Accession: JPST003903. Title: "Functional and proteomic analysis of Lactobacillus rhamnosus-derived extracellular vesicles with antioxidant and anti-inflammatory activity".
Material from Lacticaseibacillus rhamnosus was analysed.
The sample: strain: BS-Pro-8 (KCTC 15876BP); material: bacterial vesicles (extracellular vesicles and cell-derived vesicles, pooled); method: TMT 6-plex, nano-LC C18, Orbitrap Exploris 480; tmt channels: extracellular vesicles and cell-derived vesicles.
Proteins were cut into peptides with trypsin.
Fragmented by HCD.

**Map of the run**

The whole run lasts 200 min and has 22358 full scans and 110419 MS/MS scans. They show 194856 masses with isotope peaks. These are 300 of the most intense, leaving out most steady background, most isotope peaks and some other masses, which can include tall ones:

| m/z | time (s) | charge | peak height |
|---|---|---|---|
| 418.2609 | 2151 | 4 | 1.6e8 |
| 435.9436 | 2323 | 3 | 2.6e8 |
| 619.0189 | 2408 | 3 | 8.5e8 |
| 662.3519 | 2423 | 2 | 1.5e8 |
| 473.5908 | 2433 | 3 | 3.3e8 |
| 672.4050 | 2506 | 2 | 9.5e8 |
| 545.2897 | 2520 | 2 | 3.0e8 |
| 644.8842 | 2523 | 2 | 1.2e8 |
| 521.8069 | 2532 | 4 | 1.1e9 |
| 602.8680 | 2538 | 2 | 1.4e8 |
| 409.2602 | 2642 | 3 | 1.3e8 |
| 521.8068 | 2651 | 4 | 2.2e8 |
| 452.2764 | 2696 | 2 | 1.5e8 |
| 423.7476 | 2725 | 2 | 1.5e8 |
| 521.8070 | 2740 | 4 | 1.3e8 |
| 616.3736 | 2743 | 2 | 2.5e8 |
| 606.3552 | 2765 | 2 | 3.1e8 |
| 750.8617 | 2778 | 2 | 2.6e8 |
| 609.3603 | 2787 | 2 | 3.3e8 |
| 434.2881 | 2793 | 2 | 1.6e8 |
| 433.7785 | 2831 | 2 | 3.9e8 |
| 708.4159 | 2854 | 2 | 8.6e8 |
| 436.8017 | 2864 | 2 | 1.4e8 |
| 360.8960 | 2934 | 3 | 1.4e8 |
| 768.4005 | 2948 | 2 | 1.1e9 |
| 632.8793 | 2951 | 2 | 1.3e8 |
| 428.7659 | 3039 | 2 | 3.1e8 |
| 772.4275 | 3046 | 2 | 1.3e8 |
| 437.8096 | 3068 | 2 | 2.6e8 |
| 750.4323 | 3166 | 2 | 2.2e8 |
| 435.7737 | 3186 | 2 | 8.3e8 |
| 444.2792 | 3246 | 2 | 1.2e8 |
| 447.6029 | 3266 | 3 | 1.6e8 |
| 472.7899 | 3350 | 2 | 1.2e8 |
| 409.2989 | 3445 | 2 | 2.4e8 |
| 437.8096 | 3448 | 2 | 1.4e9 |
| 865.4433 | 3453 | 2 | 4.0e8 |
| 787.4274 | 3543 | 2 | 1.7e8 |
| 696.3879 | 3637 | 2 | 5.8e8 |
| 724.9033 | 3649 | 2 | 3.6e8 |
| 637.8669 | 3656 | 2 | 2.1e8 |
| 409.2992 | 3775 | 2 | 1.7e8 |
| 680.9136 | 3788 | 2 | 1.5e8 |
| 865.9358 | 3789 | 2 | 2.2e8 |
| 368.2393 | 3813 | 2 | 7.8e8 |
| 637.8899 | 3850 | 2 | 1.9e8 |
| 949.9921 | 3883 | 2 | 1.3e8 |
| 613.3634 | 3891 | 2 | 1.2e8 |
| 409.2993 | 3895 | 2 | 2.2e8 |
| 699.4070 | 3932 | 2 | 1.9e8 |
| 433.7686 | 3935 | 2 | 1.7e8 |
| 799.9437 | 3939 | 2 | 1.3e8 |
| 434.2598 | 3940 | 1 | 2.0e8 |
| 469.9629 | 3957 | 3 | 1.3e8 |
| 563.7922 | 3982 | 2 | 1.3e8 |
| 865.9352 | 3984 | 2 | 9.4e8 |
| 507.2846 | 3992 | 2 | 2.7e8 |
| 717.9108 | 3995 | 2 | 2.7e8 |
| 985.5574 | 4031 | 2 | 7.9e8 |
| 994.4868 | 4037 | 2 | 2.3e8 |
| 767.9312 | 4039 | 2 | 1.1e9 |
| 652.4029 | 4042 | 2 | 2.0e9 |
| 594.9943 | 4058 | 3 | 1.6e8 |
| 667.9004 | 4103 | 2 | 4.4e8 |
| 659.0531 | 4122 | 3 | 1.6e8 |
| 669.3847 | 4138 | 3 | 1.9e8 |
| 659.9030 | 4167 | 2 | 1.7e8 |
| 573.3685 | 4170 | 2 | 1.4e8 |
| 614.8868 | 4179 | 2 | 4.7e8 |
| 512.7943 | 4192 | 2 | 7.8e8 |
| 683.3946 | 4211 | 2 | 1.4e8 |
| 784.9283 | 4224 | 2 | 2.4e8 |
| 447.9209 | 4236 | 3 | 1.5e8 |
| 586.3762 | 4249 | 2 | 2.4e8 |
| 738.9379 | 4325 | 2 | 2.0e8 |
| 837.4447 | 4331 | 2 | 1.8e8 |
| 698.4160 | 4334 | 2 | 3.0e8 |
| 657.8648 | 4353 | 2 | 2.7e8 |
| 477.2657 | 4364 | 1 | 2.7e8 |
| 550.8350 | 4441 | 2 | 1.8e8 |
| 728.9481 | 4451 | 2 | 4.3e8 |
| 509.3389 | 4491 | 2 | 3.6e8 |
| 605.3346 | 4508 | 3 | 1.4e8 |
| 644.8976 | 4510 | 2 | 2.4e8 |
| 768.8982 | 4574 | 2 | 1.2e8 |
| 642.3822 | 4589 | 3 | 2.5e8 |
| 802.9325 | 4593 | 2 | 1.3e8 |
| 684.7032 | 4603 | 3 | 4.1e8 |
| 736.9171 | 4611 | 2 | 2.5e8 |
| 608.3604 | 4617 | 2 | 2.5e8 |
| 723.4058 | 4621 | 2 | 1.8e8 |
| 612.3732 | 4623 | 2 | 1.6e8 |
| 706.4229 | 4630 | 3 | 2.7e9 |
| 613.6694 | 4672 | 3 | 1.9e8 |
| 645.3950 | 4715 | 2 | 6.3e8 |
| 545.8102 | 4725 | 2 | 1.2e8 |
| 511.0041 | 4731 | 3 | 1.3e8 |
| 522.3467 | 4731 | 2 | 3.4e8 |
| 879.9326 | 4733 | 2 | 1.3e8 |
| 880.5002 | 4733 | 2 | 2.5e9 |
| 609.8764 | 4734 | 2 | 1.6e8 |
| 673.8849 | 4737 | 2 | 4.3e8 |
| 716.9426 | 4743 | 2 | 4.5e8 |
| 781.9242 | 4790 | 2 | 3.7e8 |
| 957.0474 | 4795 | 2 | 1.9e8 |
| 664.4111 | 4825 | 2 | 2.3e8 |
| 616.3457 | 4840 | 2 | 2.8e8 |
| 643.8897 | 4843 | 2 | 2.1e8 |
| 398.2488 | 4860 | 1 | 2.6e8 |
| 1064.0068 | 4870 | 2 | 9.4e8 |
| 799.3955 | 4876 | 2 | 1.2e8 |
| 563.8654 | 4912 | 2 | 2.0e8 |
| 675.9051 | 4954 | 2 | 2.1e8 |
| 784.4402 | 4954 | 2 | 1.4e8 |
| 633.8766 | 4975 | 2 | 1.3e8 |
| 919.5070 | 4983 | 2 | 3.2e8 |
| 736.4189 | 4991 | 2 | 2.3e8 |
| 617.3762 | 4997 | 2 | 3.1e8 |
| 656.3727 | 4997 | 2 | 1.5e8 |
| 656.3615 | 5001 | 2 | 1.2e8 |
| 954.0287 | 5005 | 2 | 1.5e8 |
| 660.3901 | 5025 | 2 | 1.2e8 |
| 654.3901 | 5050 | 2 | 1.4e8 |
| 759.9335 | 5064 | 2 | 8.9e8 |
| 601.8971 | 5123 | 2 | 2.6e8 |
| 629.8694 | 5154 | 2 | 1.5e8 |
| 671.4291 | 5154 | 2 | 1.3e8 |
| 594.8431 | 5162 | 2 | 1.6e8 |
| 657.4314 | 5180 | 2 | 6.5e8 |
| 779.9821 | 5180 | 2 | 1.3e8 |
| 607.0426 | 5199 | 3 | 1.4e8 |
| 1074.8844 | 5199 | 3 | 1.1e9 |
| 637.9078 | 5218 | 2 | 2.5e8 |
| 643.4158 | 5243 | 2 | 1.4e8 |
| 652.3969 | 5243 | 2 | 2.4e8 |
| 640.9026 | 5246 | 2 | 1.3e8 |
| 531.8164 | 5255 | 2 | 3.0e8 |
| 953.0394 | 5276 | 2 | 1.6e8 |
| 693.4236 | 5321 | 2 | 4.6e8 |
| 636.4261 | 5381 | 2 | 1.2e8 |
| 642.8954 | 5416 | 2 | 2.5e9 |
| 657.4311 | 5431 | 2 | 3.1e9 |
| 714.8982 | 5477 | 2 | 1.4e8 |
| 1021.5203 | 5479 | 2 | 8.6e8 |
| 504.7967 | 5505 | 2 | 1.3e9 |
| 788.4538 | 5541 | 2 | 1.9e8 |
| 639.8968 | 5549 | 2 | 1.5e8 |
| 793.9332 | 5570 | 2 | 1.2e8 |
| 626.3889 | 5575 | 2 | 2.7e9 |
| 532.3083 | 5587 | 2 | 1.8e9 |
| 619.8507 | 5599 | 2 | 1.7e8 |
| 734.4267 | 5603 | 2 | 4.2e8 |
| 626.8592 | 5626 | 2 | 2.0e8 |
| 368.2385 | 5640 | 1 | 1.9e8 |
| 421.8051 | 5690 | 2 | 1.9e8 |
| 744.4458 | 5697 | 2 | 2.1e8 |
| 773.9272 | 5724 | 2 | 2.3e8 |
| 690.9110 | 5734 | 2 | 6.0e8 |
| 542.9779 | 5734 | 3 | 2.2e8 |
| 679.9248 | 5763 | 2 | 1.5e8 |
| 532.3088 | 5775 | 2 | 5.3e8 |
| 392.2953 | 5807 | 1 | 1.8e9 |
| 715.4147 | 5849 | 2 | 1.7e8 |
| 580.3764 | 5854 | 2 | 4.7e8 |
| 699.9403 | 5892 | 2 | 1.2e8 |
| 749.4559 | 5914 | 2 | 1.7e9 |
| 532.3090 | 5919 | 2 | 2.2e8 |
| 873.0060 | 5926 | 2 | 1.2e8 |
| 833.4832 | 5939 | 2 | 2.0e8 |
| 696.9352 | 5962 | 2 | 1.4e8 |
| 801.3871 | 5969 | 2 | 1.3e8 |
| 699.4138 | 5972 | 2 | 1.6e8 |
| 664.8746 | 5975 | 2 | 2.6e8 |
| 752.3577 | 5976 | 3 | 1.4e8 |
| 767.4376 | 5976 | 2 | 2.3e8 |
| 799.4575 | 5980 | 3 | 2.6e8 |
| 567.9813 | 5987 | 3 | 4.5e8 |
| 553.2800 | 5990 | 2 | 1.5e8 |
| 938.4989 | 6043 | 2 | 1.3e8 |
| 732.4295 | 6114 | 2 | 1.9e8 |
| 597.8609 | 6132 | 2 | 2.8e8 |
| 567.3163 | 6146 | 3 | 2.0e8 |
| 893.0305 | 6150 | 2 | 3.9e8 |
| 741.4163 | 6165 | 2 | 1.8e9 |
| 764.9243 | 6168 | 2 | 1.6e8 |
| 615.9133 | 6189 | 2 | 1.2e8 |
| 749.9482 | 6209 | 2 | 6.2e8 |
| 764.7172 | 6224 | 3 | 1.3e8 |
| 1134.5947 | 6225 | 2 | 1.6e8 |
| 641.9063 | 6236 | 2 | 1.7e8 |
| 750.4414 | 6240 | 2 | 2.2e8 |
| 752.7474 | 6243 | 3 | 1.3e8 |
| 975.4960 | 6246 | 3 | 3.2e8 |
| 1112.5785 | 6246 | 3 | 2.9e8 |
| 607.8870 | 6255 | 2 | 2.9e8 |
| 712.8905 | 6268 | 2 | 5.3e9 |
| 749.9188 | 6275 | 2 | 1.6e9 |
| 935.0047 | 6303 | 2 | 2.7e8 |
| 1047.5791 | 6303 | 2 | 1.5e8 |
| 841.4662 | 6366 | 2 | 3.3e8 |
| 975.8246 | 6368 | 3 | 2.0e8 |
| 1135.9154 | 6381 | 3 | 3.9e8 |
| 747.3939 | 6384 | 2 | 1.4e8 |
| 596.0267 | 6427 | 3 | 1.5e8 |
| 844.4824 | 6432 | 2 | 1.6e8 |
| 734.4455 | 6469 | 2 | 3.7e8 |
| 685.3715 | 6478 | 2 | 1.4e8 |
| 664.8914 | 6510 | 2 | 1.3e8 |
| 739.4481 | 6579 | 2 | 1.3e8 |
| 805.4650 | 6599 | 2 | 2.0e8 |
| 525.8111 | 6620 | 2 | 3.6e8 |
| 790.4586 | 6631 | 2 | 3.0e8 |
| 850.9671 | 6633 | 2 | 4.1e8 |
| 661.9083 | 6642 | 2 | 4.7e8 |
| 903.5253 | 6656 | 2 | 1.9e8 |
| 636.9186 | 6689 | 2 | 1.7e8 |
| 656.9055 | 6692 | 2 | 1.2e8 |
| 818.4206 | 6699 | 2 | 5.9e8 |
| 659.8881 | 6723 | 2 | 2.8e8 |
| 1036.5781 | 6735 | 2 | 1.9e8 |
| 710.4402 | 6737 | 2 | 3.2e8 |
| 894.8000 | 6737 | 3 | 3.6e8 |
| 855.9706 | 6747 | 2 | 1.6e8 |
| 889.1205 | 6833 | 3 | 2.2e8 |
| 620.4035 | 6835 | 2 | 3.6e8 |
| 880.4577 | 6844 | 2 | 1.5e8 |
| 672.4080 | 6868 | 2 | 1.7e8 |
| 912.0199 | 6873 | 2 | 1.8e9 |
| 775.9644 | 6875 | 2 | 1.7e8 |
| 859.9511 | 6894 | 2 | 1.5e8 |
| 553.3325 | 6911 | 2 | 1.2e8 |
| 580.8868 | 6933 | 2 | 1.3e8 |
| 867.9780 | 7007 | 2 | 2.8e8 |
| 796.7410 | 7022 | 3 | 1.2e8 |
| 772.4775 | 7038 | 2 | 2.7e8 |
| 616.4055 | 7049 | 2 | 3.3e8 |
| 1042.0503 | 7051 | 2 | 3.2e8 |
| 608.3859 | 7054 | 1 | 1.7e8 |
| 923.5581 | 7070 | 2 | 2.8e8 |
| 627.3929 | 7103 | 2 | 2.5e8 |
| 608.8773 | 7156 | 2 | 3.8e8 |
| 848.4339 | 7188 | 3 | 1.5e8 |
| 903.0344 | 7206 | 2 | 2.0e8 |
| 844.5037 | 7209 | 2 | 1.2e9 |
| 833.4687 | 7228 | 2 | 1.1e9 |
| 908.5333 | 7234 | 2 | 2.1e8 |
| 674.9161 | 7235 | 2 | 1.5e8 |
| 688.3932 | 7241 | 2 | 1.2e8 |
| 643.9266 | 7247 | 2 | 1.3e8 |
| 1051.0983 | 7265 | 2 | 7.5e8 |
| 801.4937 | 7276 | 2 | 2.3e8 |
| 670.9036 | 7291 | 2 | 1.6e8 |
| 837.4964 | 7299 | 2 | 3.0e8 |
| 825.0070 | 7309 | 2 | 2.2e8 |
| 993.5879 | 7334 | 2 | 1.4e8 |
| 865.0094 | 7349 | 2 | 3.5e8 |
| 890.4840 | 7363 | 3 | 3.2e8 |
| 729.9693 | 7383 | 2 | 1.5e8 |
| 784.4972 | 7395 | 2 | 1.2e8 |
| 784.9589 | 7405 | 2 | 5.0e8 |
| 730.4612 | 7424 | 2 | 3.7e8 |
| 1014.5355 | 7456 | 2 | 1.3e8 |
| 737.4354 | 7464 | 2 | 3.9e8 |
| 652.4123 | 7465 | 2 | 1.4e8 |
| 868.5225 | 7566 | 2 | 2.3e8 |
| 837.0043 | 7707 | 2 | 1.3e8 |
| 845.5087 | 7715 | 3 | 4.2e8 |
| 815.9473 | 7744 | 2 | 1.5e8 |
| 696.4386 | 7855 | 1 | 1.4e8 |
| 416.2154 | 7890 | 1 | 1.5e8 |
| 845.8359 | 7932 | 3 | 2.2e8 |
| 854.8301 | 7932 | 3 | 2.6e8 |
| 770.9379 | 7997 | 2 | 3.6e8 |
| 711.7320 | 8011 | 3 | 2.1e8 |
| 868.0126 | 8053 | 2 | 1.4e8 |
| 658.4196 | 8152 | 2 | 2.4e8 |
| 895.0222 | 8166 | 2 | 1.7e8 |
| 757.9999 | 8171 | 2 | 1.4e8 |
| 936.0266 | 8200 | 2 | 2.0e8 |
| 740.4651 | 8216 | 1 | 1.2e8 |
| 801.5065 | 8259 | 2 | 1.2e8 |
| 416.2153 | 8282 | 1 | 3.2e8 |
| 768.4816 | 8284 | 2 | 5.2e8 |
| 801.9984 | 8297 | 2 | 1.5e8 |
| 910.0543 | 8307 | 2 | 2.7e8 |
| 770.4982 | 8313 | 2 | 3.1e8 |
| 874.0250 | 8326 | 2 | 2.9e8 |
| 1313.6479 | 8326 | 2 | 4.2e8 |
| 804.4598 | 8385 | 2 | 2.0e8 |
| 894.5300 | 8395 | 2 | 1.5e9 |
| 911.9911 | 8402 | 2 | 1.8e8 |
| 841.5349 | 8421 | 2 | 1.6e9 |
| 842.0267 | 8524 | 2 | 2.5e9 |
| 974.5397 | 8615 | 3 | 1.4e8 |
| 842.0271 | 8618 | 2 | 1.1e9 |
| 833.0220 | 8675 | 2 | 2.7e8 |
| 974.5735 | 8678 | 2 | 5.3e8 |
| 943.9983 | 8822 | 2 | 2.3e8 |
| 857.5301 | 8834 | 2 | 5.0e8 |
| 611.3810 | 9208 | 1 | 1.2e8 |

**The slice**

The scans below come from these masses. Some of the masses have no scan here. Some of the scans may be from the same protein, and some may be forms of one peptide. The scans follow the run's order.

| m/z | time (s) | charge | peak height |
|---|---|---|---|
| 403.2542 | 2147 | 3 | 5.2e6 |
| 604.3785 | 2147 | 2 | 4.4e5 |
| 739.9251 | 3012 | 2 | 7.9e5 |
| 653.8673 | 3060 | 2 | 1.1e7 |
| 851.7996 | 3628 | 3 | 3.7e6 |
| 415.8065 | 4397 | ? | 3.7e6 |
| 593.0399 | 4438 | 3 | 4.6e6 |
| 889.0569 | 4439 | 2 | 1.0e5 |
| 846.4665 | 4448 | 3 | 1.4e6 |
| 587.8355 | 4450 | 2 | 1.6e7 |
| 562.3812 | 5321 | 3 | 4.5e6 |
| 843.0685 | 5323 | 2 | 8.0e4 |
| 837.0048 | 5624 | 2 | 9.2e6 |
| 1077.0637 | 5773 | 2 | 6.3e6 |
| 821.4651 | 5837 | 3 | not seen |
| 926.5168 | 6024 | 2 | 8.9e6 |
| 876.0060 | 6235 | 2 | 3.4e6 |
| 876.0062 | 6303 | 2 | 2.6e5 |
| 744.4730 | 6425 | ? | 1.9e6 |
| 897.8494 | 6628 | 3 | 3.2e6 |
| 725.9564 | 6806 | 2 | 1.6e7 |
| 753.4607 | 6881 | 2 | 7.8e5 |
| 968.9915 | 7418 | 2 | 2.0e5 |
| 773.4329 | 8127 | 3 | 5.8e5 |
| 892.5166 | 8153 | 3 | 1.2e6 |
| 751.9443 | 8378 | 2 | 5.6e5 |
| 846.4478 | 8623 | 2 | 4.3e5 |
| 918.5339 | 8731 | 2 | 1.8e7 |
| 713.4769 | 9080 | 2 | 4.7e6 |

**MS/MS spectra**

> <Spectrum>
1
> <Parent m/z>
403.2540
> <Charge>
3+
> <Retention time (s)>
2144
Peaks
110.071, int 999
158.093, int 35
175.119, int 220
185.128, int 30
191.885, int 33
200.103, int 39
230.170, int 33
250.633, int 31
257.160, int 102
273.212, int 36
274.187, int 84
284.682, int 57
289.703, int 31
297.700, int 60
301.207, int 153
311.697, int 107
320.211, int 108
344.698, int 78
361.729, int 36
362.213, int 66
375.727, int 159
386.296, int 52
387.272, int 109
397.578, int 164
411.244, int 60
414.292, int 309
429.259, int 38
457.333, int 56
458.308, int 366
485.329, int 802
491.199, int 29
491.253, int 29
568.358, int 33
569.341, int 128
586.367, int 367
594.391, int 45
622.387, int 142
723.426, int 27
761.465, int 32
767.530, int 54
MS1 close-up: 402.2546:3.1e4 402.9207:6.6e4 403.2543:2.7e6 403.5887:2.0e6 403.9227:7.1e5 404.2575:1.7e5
Annotation: 175.119 (y1), 274.187 (y2), 387.272 (y3), 458.308 (y4), 586.367 (y5), 723.426 (y6), 362.213 (y6^2), 301.207 (b1), 414.292 (b2), 485.329 (b3), 622.387 (b4), 311.697 (b4^2), 375.727 (b5^2), 411.244 (b6^2), 158.093 (y1-17), 257.160 (y2-17), 569.341 (y5-17), 273.212 (a1), 386.296 (a2), 457.333 (a3), 594.391 (a4), 397.578 (parent-17^3), 185.128 (IA internal), 200.103 (QA internal), 110.071 (Imm-H), 230.170 (intact tag)
Matches:
  [TMT6plex]-AIAHQAIVR | almost certain

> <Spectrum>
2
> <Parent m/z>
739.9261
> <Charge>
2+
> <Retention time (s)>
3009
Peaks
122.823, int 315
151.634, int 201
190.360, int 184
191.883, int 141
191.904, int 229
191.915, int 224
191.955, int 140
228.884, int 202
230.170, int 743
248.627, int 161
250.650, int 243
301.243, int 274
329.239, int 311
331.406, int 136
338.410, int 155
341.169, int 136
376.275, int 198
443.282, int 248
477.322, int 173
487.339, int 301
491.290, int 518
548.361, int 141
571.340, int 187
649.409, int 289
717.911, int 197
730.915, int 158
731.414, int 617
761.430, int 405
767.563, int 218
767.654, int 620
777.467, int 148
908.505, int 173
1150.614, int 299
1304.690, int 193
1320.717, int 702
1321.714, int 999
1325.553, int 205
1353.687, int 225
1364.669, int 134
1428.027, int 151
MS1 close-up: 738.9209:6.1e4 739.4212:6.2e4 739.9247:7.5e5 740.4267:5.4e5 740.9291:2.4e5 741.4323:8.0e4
Annotation: 376.275 (y1), 477.322 (y2), 548.361 (y3), 649.409 (y4), 777.467 (y5), 908.505 (y6), 1150.614 (y8), 329.239 (b1), 443.282 (b2), 571.340 (b3), 301.243 (a1), 730.915 (parent-18^2), 731.414 (parent-17^2), 230.170 (intact tag)
Matches:
  [TMT6plex]-VNQMQTATK[TMT6plex] | almost certain

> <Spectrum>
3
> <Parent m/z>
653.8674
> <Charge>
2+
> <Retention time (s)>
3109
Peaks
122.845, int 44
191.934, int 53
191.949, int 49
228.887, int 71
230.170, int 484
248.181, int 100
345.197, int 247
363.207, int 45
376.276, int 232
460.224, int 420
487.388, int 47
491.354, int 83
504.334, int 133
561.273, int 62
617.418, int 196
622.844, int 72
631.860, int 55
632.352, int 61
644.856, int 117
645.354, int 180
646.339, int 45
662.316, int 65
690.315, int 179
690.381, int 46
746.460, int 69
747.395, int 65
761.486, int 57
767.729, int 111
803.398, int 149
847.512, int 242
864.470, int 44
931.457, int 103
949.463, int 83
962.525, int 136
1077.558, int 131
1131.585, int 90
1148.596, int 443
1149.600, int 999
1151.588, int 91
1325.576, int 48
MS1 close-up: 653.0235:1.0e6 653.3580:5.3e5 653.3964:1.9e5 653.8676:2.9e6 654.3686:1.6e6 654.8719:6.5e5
Annotation: 376.276 (y1), 504.334 (y2), 617.418 (y3), 746.460 (y4), 847.512 (y5), 345.197 (b1), 460.224 (b2), 561.273 (b3), 690.315 (b4), 803.398 (b5), 931.457 (b6), 662.316 (a4), 644.856 (parent-18^2), 645.354 (parent-17^2), 230.170 (intact tag)
Matches:
  [TMT6plex]-DDTELQK[TMT6plex] | almost certain

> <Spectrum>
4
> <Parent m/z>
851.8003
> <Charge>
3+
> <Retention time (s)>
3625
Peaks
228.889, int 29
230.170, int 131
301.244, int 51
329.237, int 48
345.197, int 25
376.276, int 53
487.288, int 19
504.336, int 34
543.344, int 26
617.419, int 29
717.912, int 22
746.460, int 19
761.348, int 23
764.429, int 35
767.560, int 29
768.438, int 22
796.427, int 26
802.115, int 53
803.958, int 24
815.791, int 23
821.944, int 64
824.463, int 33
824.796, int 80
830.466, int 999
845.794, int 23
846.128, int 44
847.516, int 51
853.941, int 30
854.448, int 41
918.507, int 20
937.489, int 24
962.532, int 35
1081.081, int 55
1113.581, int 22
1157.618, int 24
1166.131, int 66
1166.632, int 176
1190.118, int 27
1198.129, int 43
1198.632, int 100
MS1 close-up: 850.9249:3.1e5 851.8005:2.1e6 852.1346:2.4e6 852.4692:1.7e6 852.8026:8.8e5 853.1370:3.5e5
Against scan 3, this peptide measures about 1246.66 Da heavier. The peaks in common include scan 3's y1, y2, y3, y4 and y5.
Annotation: 376.276 (y1), 504.336 (y2), 617.419 (y3), 746.460 (y4), 847.516 (y5), 962.532 (y6), 717.912 (y8^2), 768.438 (y9^2), 803.958 (y10^2), 918.507 (y12^2), 329.237 (b1), 796.427 (b10^2), 853.941 (b11^2), 301.244 (a1), 543.344 (a3), 830.466 (parent-64^3), 845.794 (parent-18^3), 846.128 (parent-17^3), 230.170 (intact tag), 854.448 (b11^2 iso1)
Matches:
  [TMT6plex]-VNQM[Oxidation]QTATK[TMT6plex]DDTELQK[TMT6plex] | almost certain

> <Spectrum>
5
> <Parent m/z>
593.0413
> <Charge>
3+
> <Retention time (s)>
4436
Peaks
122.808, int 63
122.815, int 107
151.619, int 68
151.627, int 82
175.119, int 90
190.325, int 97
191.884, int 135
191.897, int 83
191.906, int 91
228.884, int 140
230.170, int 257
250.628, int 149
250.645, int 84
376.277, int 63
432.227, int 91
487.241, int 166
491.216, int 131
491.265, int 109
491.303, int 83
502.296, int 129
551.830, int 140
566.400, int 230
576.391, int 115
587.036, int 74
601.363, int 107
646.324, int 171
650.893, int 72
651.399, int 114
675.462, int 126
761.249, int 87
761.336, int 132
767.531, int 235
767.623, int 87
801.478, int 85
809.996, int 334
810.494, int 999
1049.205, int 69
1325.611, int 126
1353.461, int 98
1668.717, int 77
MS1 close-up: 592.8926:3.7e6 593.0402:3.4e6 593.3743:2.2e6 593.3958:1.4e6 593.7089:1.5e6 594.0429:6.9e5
Annotation: 376.277 (y1), 576.391 (y3), 675.462 (y4), 566.400 (y6^2), 432.227 (b2), 646.324 (b4), 502.296 (b5^2), 551.830 (b6^2), 601.363 (b7^2), 650.893 (b8^2), 587.036 (parent-18^3), 230.170 (intact tag), 651.399 (b8^2 iso1)
Matches:
  [TMT6plex]-SDVDK[TMT6plex]VVVTK[TMT6plex] | almost certain

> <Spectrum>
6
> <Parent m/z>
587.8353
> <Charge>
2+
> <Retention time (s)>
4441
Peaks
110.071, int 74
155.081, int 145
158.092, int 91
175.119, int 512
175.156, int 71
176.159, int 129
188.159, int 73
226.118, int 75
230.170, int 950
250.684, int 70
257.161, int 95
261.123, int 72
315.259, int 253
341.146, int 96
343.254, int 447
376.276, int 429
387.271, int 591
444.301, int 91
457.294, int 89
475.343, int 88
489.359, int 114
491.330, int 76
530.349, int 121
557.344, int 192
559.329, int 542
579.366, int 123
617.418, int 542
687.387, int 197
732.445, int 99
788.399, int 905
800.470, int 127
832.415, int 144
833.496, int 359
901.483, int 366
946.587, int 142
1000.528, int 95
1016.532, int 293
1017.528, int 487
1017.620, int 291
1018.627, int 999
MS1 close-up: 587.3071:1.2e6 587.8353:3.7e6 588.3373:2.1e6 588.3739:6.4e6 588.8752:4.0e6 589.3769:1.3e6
Annotation: 175.119 (y1), 387.271 (y3), 832.415 (y7), 343.254 (b1), 457.294 (b2), 788.399 (b5), 901.483 (b6), 158.092 (y1-17), 257.161 (y2-17), 315.259 (a1), 230.170 (intact tag)
Matches:
  [TMT6plex]-LNESDLVR | almost certain

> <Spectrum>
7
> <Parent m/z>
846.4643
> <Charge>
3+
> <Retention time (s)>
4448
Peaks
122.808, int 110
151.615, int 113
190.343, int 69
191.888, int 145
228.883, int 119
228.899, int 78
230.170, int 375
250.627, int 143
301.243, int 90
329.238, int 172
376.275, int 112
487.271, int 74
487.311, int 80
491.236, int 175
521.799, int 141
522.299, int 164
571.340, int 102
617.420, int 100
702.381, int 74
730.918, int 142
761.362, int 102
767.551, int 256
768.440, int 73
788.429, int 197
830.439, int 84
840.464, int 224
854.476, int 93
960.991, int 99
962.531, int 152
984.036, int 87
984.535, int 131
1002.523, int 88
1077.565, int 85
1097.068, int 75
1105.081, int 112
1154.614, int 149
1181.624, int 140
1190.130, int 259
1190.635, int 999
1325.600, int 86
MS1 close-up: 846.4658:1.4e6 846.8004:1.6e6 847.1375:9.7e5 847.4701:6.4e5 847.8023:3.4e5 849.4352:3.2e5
Against scan 4, this peptide measures about 16.01 Da lighter. The peaks in common include that scan's b1, y1, y3, y6 and y9^2. Moved by the same mass, divided by the ion's charge: that scan's b10^2 to 788.429.
Annotation: 376.275 (y1), 617.420 (y3), 962.531 (y6), 1077.565 (y7), 768.440 (y9^2), 854.476 (y11^2), 984.036 (y13^2), 1105.081 (y15^2), 329.238 (b1), 571.340 (b3), 702.381 (b4), 830.439 (b5), 1002.523 (b7), 730.918 (b9^2), 788.429 (b10^2), 960.991 (b13^2), 487.311 (y2-17), 301.243 (a1), 840.464 (parent-18^3), 230.170 (intact tag), 984.535 (y13^2 iso1)
Matches:
  [TMT6plex]-VNQMQTATK[TMT6plex]DDTELQK[TMT6plex] | almost certain

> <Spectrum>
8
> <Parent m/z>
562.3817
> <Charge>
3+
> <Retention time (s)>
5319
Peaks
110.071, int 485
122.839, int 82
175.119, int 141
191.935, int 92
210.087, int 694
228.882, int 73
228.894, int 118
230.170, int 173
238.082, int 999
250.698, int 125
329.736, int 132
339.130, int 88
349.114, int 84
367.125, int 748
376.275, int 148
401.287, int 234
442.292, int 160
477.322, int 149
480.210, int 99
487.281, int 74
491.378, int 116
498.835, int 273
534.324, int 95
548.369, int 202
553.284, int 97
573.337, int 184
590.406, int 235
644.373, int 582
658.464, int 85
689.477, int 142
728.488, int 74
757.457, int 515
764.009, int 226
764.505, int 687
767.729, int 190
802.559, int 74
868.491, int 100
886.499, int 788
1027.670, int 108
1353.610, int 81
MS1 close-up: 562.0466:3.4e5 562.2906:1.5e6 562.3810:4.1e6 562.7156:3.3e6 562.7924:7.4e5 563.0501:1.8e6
Annotation: 376.275 (y1), 477.322 (y2), 590.406 (y3), 689.477 (y4), 802.559 (y5), 1027.670 (y7), 658.464 (b2), 329.736 (b2^2), 442.292 (b4^2), 498.835 (b5^2), 548.369 (b6^2), 230.170 (intact tag)
Matches:
  [TMT6plex]-AK[TMT6plex]PQLVLTK[TMT6plex] | almost certain

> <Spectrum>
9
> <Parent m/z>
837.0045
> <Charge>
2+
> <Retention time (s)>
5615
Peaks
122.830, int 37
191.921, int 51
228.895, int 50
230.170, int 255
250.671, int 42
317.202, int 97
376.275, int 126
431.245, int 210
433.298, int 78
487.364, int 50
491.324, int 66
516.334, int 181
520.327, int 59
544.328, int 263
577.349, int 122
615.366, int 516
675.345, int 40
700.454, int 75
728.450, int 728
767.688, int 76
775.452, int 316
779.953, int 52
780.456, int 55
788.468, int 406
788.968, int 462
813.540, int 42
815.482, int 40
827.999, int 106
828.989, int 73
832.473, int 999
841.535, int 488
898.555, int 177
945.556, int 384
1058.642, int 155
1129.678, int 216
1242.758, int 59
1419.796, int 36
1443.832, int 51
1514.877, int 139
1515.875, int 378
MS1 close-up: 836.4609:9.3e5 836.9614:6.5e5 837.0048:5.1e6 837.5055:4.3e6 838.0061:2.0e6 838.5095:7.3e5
Annotation: 376.275 (y1), 433.298 (y2), 520.327 (y3), 577.349 (y4), 775.452 (y6), 832.473 (y7), 945.556 (y8), 1058.642 (y9), 1129.678 (y10), 1242.758 (y11), 317.202 (b1), 431.245 (b2), 544.328 (b3), 615.366 (b4), 728.450 (b5), 841.535 (b6), 898.555 (b7), 516.334 (a3), 700.454 (a5), 813.540 (a6), 827.999 (parent-18^2), 230.170 (intact tag)
Matches:
  [TMT6plex]-SNIALIGPTGSGK[TMT6plex] | almost certain

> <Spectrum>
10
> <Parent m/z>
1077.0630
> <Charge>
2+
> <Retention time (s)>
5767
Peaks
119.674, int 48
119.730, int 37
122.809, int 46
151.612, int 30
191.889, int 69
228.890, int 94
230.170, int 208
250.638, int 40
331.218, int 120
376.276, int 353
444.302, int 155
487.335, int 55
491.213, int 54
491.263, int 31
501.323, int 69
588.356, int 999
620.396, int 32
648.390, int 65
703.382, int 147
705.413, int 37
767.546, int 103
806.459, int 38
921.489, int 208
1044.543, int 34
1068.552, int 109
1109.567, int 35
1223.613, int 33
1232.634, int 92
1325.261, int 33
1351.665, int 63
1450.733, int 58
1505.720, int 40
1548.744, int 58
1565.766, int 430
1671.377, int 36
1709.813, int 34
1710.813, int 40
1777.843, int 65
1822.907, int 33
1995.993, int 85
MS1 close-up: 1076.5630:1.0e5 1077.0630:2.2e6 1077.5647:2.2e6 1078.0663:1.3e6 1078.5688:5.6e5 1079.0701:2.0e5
Annotation: 376.276 (y1), 588.356 (y3), 703.382 (y4), 1044.543 (y7), 1232.634 (y9), 1505.720 (y12), 1709.813 (y14), 1822.907 (y15), 331.218 (b1), 444.302 (b2), 501.323 (b3), 648.390 (b4), 705.413 (b5), 806.459 (b6), 921.489 (b7), 1109.567 (b9), 1223.613 (b10), 1351.665 (b11), 1450.733 (b12), 1565.766 (b13), 1777.843 (b15), 1548.744 (b13-17), 620.396 (a4), 1068.552 (parent-17^2), 230.170 (intact tag), 1710.813 (y14 iso1)
Matches:
  [TMT6plex]-TIGFGTDSTNQVDPDK[TMT6plex] | almost certain

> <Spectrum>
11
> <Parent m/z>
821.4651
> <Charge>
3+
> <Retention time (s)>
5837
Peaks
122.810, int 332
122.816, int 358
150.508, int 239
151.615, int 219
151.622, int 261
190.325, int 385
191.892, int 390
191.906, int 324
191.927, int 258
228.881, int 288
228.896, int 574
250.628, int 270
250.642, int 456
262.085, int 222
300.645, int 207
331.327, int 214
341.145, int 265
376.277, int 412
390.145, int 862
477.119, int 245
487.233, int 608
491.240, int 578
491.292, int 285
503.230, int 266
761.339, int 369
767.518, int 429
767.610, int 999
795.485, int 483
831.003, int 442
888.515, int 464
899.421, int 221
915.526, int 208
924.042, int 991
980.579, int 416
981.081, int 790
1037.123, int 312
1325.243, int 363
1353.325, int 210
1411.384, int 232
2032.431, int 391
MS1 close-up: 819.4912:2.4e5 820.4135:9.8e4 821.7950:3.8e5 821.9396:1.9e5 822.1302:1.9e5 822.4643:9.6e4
Annotation: 376.277 (y1), 795.485 (y10^2), 831.003 (y11^2), 888.515 (y12^2), 924.042 (y13^2), 980.579 (y14^2), 1037.123 (y15^2), 262.085 (b2), 390.145 (b3), 503.230 (b4), 915.526 (y13-17^2), 981.081 (y14^2 iso1)
Matches:
  M[Oxidation]NQILADATGQTVEQIK[TMT6plex]K[TMT6plex] | highly likely

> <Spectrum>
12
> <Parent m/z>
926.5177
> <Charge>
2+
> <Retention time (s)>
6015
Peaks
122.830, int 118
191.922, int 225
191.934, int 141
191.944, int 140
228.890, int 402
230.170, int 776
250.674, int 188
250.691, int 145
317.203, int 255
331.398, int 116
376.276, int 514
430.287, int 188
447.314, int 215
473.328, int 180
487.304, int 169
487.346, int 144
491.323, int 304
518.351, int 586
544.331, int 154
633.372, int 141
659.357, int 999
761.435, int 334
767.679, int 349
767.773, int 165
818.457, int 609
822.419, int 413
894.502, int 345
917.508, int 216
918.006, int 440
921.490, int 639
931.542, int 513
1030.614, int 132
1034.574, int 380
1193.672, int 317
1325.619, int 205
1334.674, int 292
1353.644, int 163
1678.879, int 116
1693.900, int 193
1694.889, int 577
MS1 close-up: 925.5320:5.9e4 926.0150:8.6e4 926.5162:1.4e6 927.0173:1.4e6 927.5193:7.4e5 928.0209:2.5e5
Annotation: 376.276 (y1), 447.314 (y2), 518.351 (y3), 633.372 (y4), 761.435 (y5), 818.457 (y6), 931.542 (y7), 1030.614 (y8), 1193.672 (y9), 317.203 (b1), 430.287 (b2), 544.331 (b3), 659.357 (b4), 822.419 (b5), 921.490 (b6), 1034.574 (b7), 1334.674 (b10), 917.508 (parent-18^2), 918.006 (parent-17^2), 230.170 (intact tag)
Matches:
  [TMT6plex]-SLNDYVIGQDAAK[TMT6plex] | almost certain

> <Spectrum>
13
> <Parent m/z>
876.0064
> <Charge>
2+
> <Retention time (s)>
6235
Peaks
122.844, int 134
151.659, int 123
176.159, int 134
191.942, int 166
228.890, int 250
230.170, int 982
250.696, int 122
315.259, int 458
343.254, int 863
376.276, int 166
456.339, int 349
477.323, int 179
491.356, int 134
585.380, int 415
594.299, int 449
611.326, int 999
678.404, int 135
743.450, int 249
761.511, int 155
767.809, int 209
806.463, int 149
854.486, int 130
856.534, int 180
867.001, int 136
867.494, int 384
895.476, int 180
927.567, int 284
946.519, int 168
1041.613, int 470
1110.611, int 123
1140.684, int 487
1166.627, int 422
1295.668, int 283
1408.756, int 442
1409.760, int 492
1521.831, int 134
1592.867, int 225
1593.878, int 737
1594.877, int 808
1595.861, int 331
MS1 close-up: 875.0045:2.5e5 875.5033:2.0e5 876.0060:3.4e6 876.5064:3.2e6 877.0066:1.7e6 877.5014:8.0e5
Annotation: 611.326 (y6), 895.476 (y9), 1166.627 (y12), 1295.668 (y13), 1408.756 (y14), 343.254 (b1), 456.339 (b2), 585.380 (b3), 743.450 (b5), 856.534 (b6), 927.567 (b7), 1041.613 (b8), 1140.684 (b9), 594.299 (y6-17), 315.259 (a1), 867.001 (parent-18^2), 867.494 (parent-17^2), 230.170 (intact tag), 1409.760 (y14 iso1)
Matches:
  [TMT6plex]-ILEGTIANVPPQGGR | almost certain

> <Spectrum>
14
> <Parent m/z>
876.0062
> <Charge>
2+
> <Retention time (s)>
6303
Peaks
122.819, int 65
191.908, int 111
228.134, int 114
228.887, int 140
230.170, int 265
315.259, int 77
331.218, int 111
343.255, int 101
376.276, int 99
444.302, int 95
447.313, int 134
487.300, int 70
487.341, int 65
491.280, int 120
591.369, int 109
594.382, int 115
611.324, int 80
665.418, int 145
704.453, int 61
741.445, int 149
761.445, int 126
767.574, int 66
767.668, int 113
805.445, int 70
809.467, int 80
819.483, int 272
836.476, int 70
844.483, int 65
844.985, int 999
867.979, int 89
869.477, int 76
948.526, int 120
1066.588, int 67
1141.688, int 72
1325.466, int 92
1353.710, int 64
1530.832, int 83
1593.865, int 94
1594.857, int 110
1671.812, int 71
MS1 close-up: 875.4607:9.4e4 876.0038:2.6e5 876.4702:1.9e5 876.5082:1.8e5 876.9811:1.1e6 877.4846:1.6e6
Annotation: 611.324 (y6), 343.255 (b1), 315.259 (a1), 230.170 (intact tag)
Matches:
  [TMT6plex]-ILEGTIANVPPQGGR | about even

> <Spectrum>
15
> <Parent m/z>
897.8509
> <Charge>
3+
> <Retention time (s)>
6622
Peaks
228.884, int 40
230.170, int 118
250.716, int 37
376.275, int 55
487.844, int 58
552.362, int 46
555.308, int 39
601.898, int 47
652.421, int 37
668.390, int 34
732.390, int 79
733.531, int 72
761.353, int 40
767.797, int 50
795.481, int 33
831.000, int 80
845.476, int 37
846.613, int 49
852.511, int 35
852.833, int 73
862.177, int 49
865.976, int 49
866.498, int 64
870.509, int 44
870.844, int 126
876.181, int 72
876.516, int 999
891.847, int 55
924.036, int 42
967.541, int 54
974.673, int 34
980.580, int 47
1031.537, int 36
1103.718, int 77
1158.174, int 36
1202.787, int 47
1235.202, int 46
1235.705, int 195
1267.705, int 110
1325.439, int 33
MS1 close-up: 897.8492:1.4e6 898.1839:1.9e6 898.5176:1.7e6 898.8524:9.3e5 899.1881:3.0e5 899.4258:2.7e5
Compared with scan 11, this peptide measures about 229.16 Da heavier. Shared peaks include scan 11's y1, y10^2, y11^2, y13^2 and y14^2. Shifted by that mass: scan 11's b4 to 732.390.
Annotation: 376.275 (y1), 733.531 (y2), 846.613 (y3), 974.673 (y4), 487.844 (y4^2), 1103.718 (y5), 552.362 (y5^2), 1202.787 (y6), 601.898 (y6^2), 652.421 (y7^2), 795.481 (y10^2), 831.000 (y11^2), 924.036 (y13^2), 980.580 (y14^2), 1158.174 (y17^2), 732.390 (b4), 845.476 (b5), 1031.537 (b7), 555.308 (b3-64), 668.390 (b4-64), 852.511 (b6-64), 967.541 (b7-64), 876.516 (parent-64^3), 891.847 (parent-18^3), 230.170 (intact tag)
Matches:
  [TMT6plex]-M[Oxidation]NQILADATGQTVEQIK[TMT6plex]K[TMT6plex] | almost certain

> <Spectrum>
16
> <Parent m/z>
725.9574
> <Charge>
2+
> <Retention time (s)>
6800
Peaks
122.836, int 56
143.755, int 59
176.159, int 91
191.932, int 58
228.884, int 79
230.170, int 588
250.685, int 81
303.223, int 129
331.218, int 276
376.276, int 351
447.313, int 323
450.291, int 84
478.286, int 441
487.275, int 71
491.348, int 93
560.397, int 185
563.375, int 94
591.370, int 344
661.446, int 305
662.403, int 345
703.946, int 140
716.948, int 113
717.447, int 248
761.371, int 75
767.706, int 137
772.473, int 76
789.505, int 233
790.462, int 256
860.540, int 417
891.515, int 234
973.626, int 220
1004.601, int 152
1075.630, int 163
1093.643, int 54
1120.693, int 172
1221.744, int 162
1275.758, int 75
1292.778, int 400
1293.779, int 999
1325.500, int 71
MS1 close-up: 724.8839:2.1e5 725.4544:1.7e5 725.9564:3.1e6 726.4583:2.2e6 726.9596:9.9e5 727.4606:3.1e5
Annotation: 376.276 (y1), 447.313 (y2), 560.397 (y3), 661.446 (y4), 789.505 (y5), 860.540 (y6), 973.626 (y7), 1120.693 (y8), 331.218 (b1), 478.286 (b2), 591.370 (b3), 662.403 (b4), 790.462 (b5), 891.515 (b6), 1004.601 (b7), 1075.630 (b8), 772.473 (y5-17), 303.223 (a1), 450.291 (a2), 563.375 (a3), 716.948 (parent-18^2), 717.447 (parent-17^2), 230.170 (intact tag)
Matches:
  [TMT6plex]-TFLAQTLAK[TMT6plex] | almost certain

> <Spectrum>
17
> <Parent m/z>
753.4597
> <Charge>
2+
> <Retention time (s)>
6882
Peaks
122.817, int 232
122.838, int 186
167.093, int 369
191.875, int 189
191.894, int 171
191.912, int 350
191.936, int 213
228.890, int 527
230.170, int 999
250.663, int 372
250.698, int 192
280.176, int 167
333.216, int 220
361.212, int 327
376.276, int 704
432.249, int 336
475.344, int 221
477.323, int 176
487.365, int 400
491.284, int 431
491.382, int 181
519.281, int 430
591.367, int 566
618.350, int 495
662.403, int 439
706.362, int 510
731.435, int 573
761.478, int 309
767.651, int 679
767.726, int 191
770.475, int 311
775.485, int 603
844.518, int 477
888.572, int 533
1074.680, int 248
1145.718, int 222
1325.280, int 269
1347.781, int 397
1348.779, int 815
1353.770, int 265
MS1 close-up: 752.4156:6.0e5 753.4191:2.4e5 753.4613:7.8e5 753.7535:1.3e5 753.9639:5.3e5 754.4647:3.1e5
Annotation: 376.276 (y1), 477.323 (y2), 591.367 (y4), 662.403 (y5), 775.485 (y6), 888.572 (y7), 1074.680 (y9), 1145.718 (y10), 361.212 (b1), 432.249 (b2), 519.281 (b3), 618.350 (b4), 731.435 (b5), 844.518 (b6), 333.216 (a1), 491.284 (a3), 230.170 (intact tag)
Matches:
  [TMT6plex]-MASVLLAGGTK[TMT6plex] | almost certain

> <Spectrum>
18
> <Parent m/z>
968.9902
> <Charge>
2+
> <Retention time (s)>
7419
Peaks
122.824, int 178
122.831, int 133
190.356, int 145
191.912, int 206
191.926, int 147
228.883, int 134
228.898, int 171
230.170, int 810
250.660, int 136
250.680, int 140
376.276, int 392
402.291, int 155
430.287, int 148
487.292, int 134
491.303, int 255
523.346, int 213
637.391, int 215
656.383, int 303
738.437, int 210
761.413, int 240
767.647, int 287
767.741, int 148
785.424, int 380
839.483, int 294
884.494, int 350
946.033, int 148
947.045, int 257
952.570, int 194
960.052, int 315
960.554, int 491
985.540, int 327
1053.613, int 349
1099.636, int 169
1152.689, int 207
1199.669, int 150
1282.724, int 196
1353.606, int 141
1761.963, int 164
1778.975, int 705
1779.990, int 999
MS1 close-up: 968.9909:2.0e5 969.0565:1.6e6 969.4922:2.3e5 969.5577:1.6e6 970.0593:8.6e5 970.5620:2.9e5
Annotation: 230.170 (intact tag)
Matches:
  [TMT6plex]-SDLDADQMVLFSPNR | about even

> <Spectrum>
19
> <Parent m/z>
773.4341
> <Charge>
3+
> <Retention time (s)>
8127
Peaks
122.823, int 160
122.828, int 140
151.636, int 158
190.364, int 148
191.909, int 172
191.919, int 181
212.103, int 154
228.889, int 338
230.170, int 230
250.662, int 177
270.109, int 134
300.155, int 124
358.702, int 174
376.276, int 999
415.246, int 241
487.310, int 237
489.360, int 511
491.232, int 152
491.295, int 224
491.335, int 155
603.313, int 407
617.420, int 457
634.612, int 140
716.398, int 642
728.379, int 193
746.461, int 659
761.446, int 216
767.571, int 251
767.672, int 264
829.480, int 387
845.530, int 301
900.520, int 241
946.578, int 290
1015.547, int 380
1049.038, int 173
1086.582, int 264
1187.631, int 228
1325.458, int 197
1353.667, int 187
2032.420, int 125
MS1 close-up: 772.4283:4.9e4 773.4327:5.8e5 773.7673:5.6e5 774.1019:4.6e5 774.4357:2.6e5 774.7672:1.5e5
Annotation: 376.276 (y1), 489.360 (y2), 617.420 (y3), 746.461 (y4), 845.530 (y5), 946.578 (y6), 603.313 (b3), 716.398 (b4), 829.480 (b5), 900.520 (b6), 1015.547 (b7), 1086.582 (b8), 1187.631 (b9), 300.155 (LAD internal), 230.170 (intact tag)
Matches:
  [TMT6plex]-MNQILADATGQTVEQIK[TMT6plex] | almost certain

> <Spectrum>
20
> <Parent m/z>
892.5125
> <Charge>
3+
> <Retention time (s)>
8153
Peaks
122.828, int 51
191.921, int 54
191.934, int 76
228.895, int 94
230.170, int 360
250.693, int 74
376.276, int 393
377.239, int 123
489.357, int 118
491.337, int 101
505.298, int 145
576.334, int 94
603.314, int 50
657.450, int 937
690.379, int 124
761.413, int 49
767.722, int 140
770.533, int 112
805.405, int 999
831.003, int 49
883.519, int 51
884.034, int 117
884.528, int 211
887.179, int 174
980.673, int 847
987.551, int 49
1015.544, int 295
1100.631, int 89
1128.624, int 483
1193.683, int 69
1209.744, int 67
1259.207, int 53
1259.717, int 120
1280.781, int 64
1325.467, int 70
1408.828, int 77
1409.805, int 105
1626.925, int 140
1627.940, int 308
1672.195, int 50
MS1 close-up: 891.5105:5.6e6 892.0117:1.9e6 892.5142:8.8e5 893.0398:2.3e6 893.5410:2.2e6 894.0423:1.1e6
Compared with scan 15, the neutral mass is about 16.02 Da lighter. Recurring here: scan 15's y1 and y11^2. Shifted by that mass: scan 15's b7 to 1015.544.
Annotation: 376.276 (y1), 831.003 (y11^2), 603.314 (b3), 1015.544 (b7), 987.551 (a7), 230.170 (intact tag)
Matches:
  [TMT6plex]-MNQILADATGQTVEQIK[TMT6plex]K[TMT6plex] | about even

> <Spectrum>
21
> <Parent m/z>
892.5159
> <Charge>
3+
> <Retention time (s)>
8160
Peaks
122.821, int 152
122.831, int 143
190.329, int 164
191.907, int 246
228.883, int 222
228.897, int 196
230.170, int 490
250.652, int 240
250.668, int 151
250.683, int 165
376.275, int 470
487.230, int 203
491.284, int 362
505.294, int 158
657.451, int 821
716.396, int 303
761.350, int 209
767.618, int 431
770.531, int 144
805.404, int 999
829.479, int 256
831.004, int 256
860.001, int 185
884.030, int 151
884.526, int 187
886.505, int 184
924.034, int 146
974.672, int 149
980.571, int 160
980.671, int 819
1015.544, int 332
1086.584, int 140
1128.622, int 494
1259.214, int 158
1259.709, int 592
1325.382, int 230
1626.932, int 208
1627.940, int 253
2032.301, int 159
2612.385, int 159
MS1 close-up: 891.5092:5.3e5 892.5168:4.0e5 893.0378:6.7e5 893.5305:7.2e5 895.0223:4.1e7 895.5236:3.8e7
Relative to scan 15, this peptide measures about 16.01 Da lighter. The peaks in common include that scan's y1, y4, y11^2, y13^2 and y14^2. Shifted by that mass: scan 15's b4 to 716.396, b5 to 829.479, b7 to 1015.544.
Annotation: 376.275 (y1), 974.672 (y4), 831.004 (y11^2), 924.034 (y13^2), 980.571 (y14^2), 716.396 (b4), 829.479 (b5), 1015.544 (b7), 1086.584 (b8), 886.505 (parent-18^3), 230.170 (intact tag)
Matches:
  [TMT6plex]-MNQILADATGQTVEQIK[TMT6plex]K[TMT6plex] | highly likely

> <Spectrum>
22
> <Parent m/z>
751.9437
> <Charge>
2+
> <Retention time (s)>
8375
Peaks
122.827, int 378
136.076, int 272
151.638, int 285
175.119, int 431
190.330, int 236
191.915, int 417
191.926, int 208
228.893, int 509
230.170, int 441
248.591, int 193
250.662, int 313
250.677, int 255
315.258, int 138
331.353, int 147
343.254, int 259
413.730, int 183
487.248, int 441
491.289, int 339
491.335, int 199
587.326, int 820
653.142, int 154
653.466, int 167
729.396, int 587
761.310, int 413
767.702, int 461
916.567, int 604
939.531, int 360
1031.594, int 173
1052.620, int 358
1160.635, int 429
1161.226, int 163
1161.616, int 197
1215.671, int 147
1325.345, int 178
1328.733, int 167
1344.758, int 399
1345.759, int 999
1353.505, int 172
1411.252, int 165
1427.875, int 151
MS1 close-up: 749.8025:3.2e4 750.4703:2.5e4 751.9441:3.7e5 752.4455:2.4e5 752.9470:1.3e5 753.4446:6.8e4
Annotation: 175.119 (y1), 916.567 (y8), 1031.594 (y9), 1160.635 (y10), 343.254 (b1), 587.326 (b3), 729.396 (b5), 939.531 (b7), 1052.620 (b8), 1215.671 (b9), 315.258 (a1), 136.076 (Imm-Y), 230.170 (intact tag)
Matches:
  [TMT6plex]-LEDAAPLLYLR | almost certain

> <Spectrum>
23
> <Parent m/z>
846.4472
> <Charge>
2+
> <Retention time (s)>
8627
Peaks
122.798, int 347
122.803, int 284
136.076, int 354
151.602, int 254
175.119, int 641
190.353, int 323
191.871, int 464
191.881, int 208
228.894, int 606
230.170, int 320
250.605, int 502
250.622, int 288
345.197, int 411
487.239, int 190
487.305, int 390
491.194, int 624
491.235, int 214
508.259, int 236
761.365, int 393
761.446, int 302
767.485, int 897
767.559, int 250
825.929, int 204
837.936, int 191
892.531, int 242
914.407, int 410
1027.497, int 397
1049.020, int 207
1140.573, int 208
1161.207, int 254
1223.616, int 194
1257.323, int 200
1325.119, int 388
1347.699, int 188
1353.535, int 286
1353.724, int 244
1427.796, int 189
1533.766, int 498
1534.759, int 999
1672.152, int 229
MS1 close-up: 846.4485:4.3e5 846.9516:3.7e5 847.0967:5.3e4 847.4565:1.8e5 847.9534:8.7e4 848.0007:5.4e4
Annotation: 175.119 (y1), 892.531 (y7), 1347.699 (y10), 345.197 (b1), 508.259 (b2), 914.407 (b5), 1027.497 (b6), 1140.573 (b7), 761.446 (y6-17), 1223.616 (b8-18), 837.936 (parent-17^2), 136.076 (Imm-Y), 230.170 (intact tag)
Matches:
  [TMT6plex]-DYYENLLTYLR | almost certain

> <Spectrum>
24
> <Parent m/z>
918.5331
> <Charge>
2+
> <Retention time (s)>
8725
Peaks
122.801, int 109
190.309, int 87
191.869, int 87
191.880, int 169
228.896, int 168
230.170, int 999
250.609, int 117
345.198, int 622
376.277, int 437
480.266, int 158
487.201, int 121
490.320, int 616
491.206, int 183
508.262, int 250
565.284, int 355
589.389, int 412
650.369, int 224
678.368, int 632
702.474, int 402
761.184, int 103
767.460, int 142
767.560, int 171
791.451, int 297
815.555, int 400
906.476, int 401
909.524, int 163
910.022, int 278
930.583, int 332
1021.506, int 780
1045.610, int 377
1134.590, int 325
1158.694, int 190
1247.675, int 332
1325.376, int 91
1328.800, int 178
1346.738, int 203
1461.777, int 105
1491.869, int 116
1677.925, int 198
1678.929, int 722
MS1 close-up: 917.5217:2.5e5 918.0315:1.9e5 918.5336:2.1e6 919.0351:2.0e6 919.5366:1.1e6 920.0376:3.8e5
Annotation: 376.277 (y1), 490.320 (y2), 589.389 (y3), 702.474 (y4), 815.555 (y5), 930.583 (y6), 1045.610 (y7), 1158.694 (y8), 1328.800 (y10), 1491.869 (y11), 345.198 (b1), 508.262 (b2), 565.284 (b3), 678.368 (b4), 791.451 (b5), 906.476 (b6), 1021.506 (b7), 1134.590 (b8), 1247.675 (b9), 1346.738 (b10), 480.266 (a2), 650.369 (a4), 909.524 (parent-18^2), 910.022 (parent-17^2), 230.170 (intact tag)
Matches:
  [TMT6plex]-DYGLIDDILVNK[TMT6plex] | almost certain

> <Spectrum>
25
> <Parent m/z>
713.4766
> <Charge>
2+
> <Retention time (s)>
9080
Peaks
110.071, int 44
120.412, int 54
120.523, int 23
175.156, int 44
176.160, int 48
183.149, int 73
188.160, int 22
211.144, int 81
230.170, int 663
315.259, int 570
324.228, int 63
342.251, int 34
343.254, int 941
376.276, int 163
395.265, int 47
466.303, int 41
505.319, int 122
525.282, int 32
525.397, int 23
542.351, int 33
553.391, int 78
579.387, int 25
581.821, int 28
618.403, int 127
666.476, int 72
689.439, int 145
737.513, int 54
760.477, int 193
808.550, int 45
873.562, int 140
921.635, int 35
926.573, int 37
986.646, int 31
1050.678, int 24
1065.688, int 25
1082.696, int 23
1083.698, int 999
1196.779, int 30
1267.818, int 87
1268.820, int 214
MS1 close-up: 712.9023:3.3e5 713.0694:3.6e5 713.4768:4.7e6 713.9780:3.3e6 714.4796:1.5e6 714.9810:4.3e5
Annotation: 376.276 (y1), 505.319 (y2), 618.403 (y3), 689.439 (y4), 760.477 (y5), 873.562 (y6), 986.646 (y7), 1083.698 (y8), 542.351 (y8^2), 343.254 (b1), 553.391 (b3), 666.476 (b4), 737.513 (b5), 808.550 (b6), 921.635 (b7), 1050.678 (b8), 1065.688 (y8-18), 315.259 (a1), 525.397 (a3), 183.149 (PI-28 internal), 211.144 (PI internal), 324.228 (PIL internal), 395.265 (PILA internal), 466.303 (PILAA internal), 579.387 (PILAAL internal), 230.170 (intact tag)
Matches:
  [TMT6plex]-IPILAALEK[TMT6plex] | almost certain

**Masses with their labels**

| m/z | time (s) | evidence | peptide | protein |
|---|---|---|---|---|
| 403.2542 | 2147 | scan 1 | [TMT6plex]-AIAHQAIVR | clpX |
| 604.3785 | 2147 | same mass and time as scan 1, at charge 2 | [TMT6plex]-AIAHQAIVR | clpX |
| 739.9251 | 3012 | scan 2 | [TMT6plex]-VNQMQTATK[TMT6plex] | clpX |
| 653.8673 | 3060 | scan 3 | [TMT6plex]-DDTELQK[TMT6plex] | clpX |
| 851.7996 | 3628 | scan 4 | [TMT6plex]-VNQM[Oxidation]QTATK[TMT6plex]DDTELQK[TMT6plex] | clpX |
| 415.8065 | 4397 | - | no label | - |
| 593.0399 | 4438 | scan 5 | [TMT6plex]-SDVDK[TMT6plex]VVVTK[TMT6plex] | clpX |
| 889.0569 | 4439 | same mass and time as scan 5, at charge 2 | [TMT6plex]-SDVDK[TMT6plex]VVVTK[TMT6plex] | clpX |
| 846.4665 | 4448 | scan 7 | [TMT6plex]-VNQMQTATK[TMT6plex]DDTELQK[TMT6plex] | clpX |
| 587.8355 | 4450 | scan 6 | [TMT6plex]-LNESDLVR | clpX |
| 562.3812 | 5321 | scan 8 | [TMT6plex]-AK[TMT6plex]PQLVLTK[TMT6plex] | clpX |
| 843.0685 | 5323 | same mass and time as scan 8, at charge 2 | [TMT6plex]-AK[TMT6plex]PQLVLTK[TMT6plex] | clpX |
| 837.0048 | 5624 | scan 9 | [TMT6plex]-SNIALIGPTGSGK[TMT6plex] | clpX |
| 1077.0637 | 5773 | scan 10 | [TMT6plex]-TIGFGTDSTNQVDPDK[TMT6plex] | clpX |
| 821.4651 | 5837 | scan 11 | M[Oxidation]NQILADATGQTVEQIK[TMT6plex]K[TMT6plex] | clpP |
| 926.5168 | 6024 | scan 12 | [TMT6plex]-SLNDYVIGQDAAK[TMT6plex] | clpX |
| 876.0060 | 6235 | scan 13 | [TMT6plex]-ILEGTIANVPPQGGR | clpX |
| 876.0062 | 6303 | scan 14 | [TMT6plex]-ILEGTIANVPPQGGR (uncertain) | clpX, if the peptide is right |
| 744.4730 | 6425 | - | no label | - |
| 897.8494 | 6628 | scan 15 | [TMT6plex]-M[Oxidation]NQILADATGQTVEQIK[TMT6plex]K[TMT6plex] | clpP |
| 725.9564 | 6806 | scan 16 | [TMT6plex]-TFLAQTLAK[TMT6plex] | clpX |
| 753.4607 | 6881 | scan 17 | [TMT6plex]-MASVLLAGGTK[TMT6plex] | clpP |
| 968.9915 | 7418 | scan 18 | [TMT6plex]-SDLDADQMVLFSPNR (uncertain) | ATP-dependent DNA helicase (A0AAX0JZK9), if the peptide is right |
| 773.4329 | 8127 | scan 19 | [TMT6plex]-MNQILADATGQTVEQIK[TMT6plex] | clpP |
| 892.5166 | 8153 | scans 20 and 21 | [TMT6plex]-MNQILADATGQTVEQIK[TMT6plex]K[TMT6plex] | clpP |
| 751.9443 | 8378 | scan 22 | [TMT6plex]-LEDAAPLLYLR | ATP-dependent DNA helicase (A0AAX0JZK9) |
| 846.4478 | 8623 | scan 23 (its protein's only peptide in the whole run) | [TMT6plex]-DYYENLLTYLR | DUF1129 family protein (A0A7Y7QHC8) (rests on one peptide) |
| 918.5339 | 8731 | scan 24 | [TMT6plex]-DYGLIDDILVNK[TMT6plex] | clpP |
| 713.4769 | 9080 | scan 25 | [TMT6plex]-IPILAALEK[TMT6plex] | clpX |

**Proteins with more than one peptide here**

- Scans 1, 2, 3, 4, 5, 6, 7, 8, 9, 10, 12, 13, 16 and 25: 13 peptides of ATP-dependent Clp protease ATP-binding subunit ClpX (clpX, A0AAX0K357). These scans cover residues 70-82, 96-133, 213-227, 265-280, 304-320, 353-361, 387-396 and 403-411 of its 416 residues. Scan 14 may belong here too.
- Scans 11, 15, 17, 19, 21 and 24: 4 peptides of ATP-dependent Clp protease proteolytic subunit (clpP, A0A0D6UC04). These scans cover residues 98-108, 149-166 and 181-192 of its 196 residues. Scan 20 may belong here too.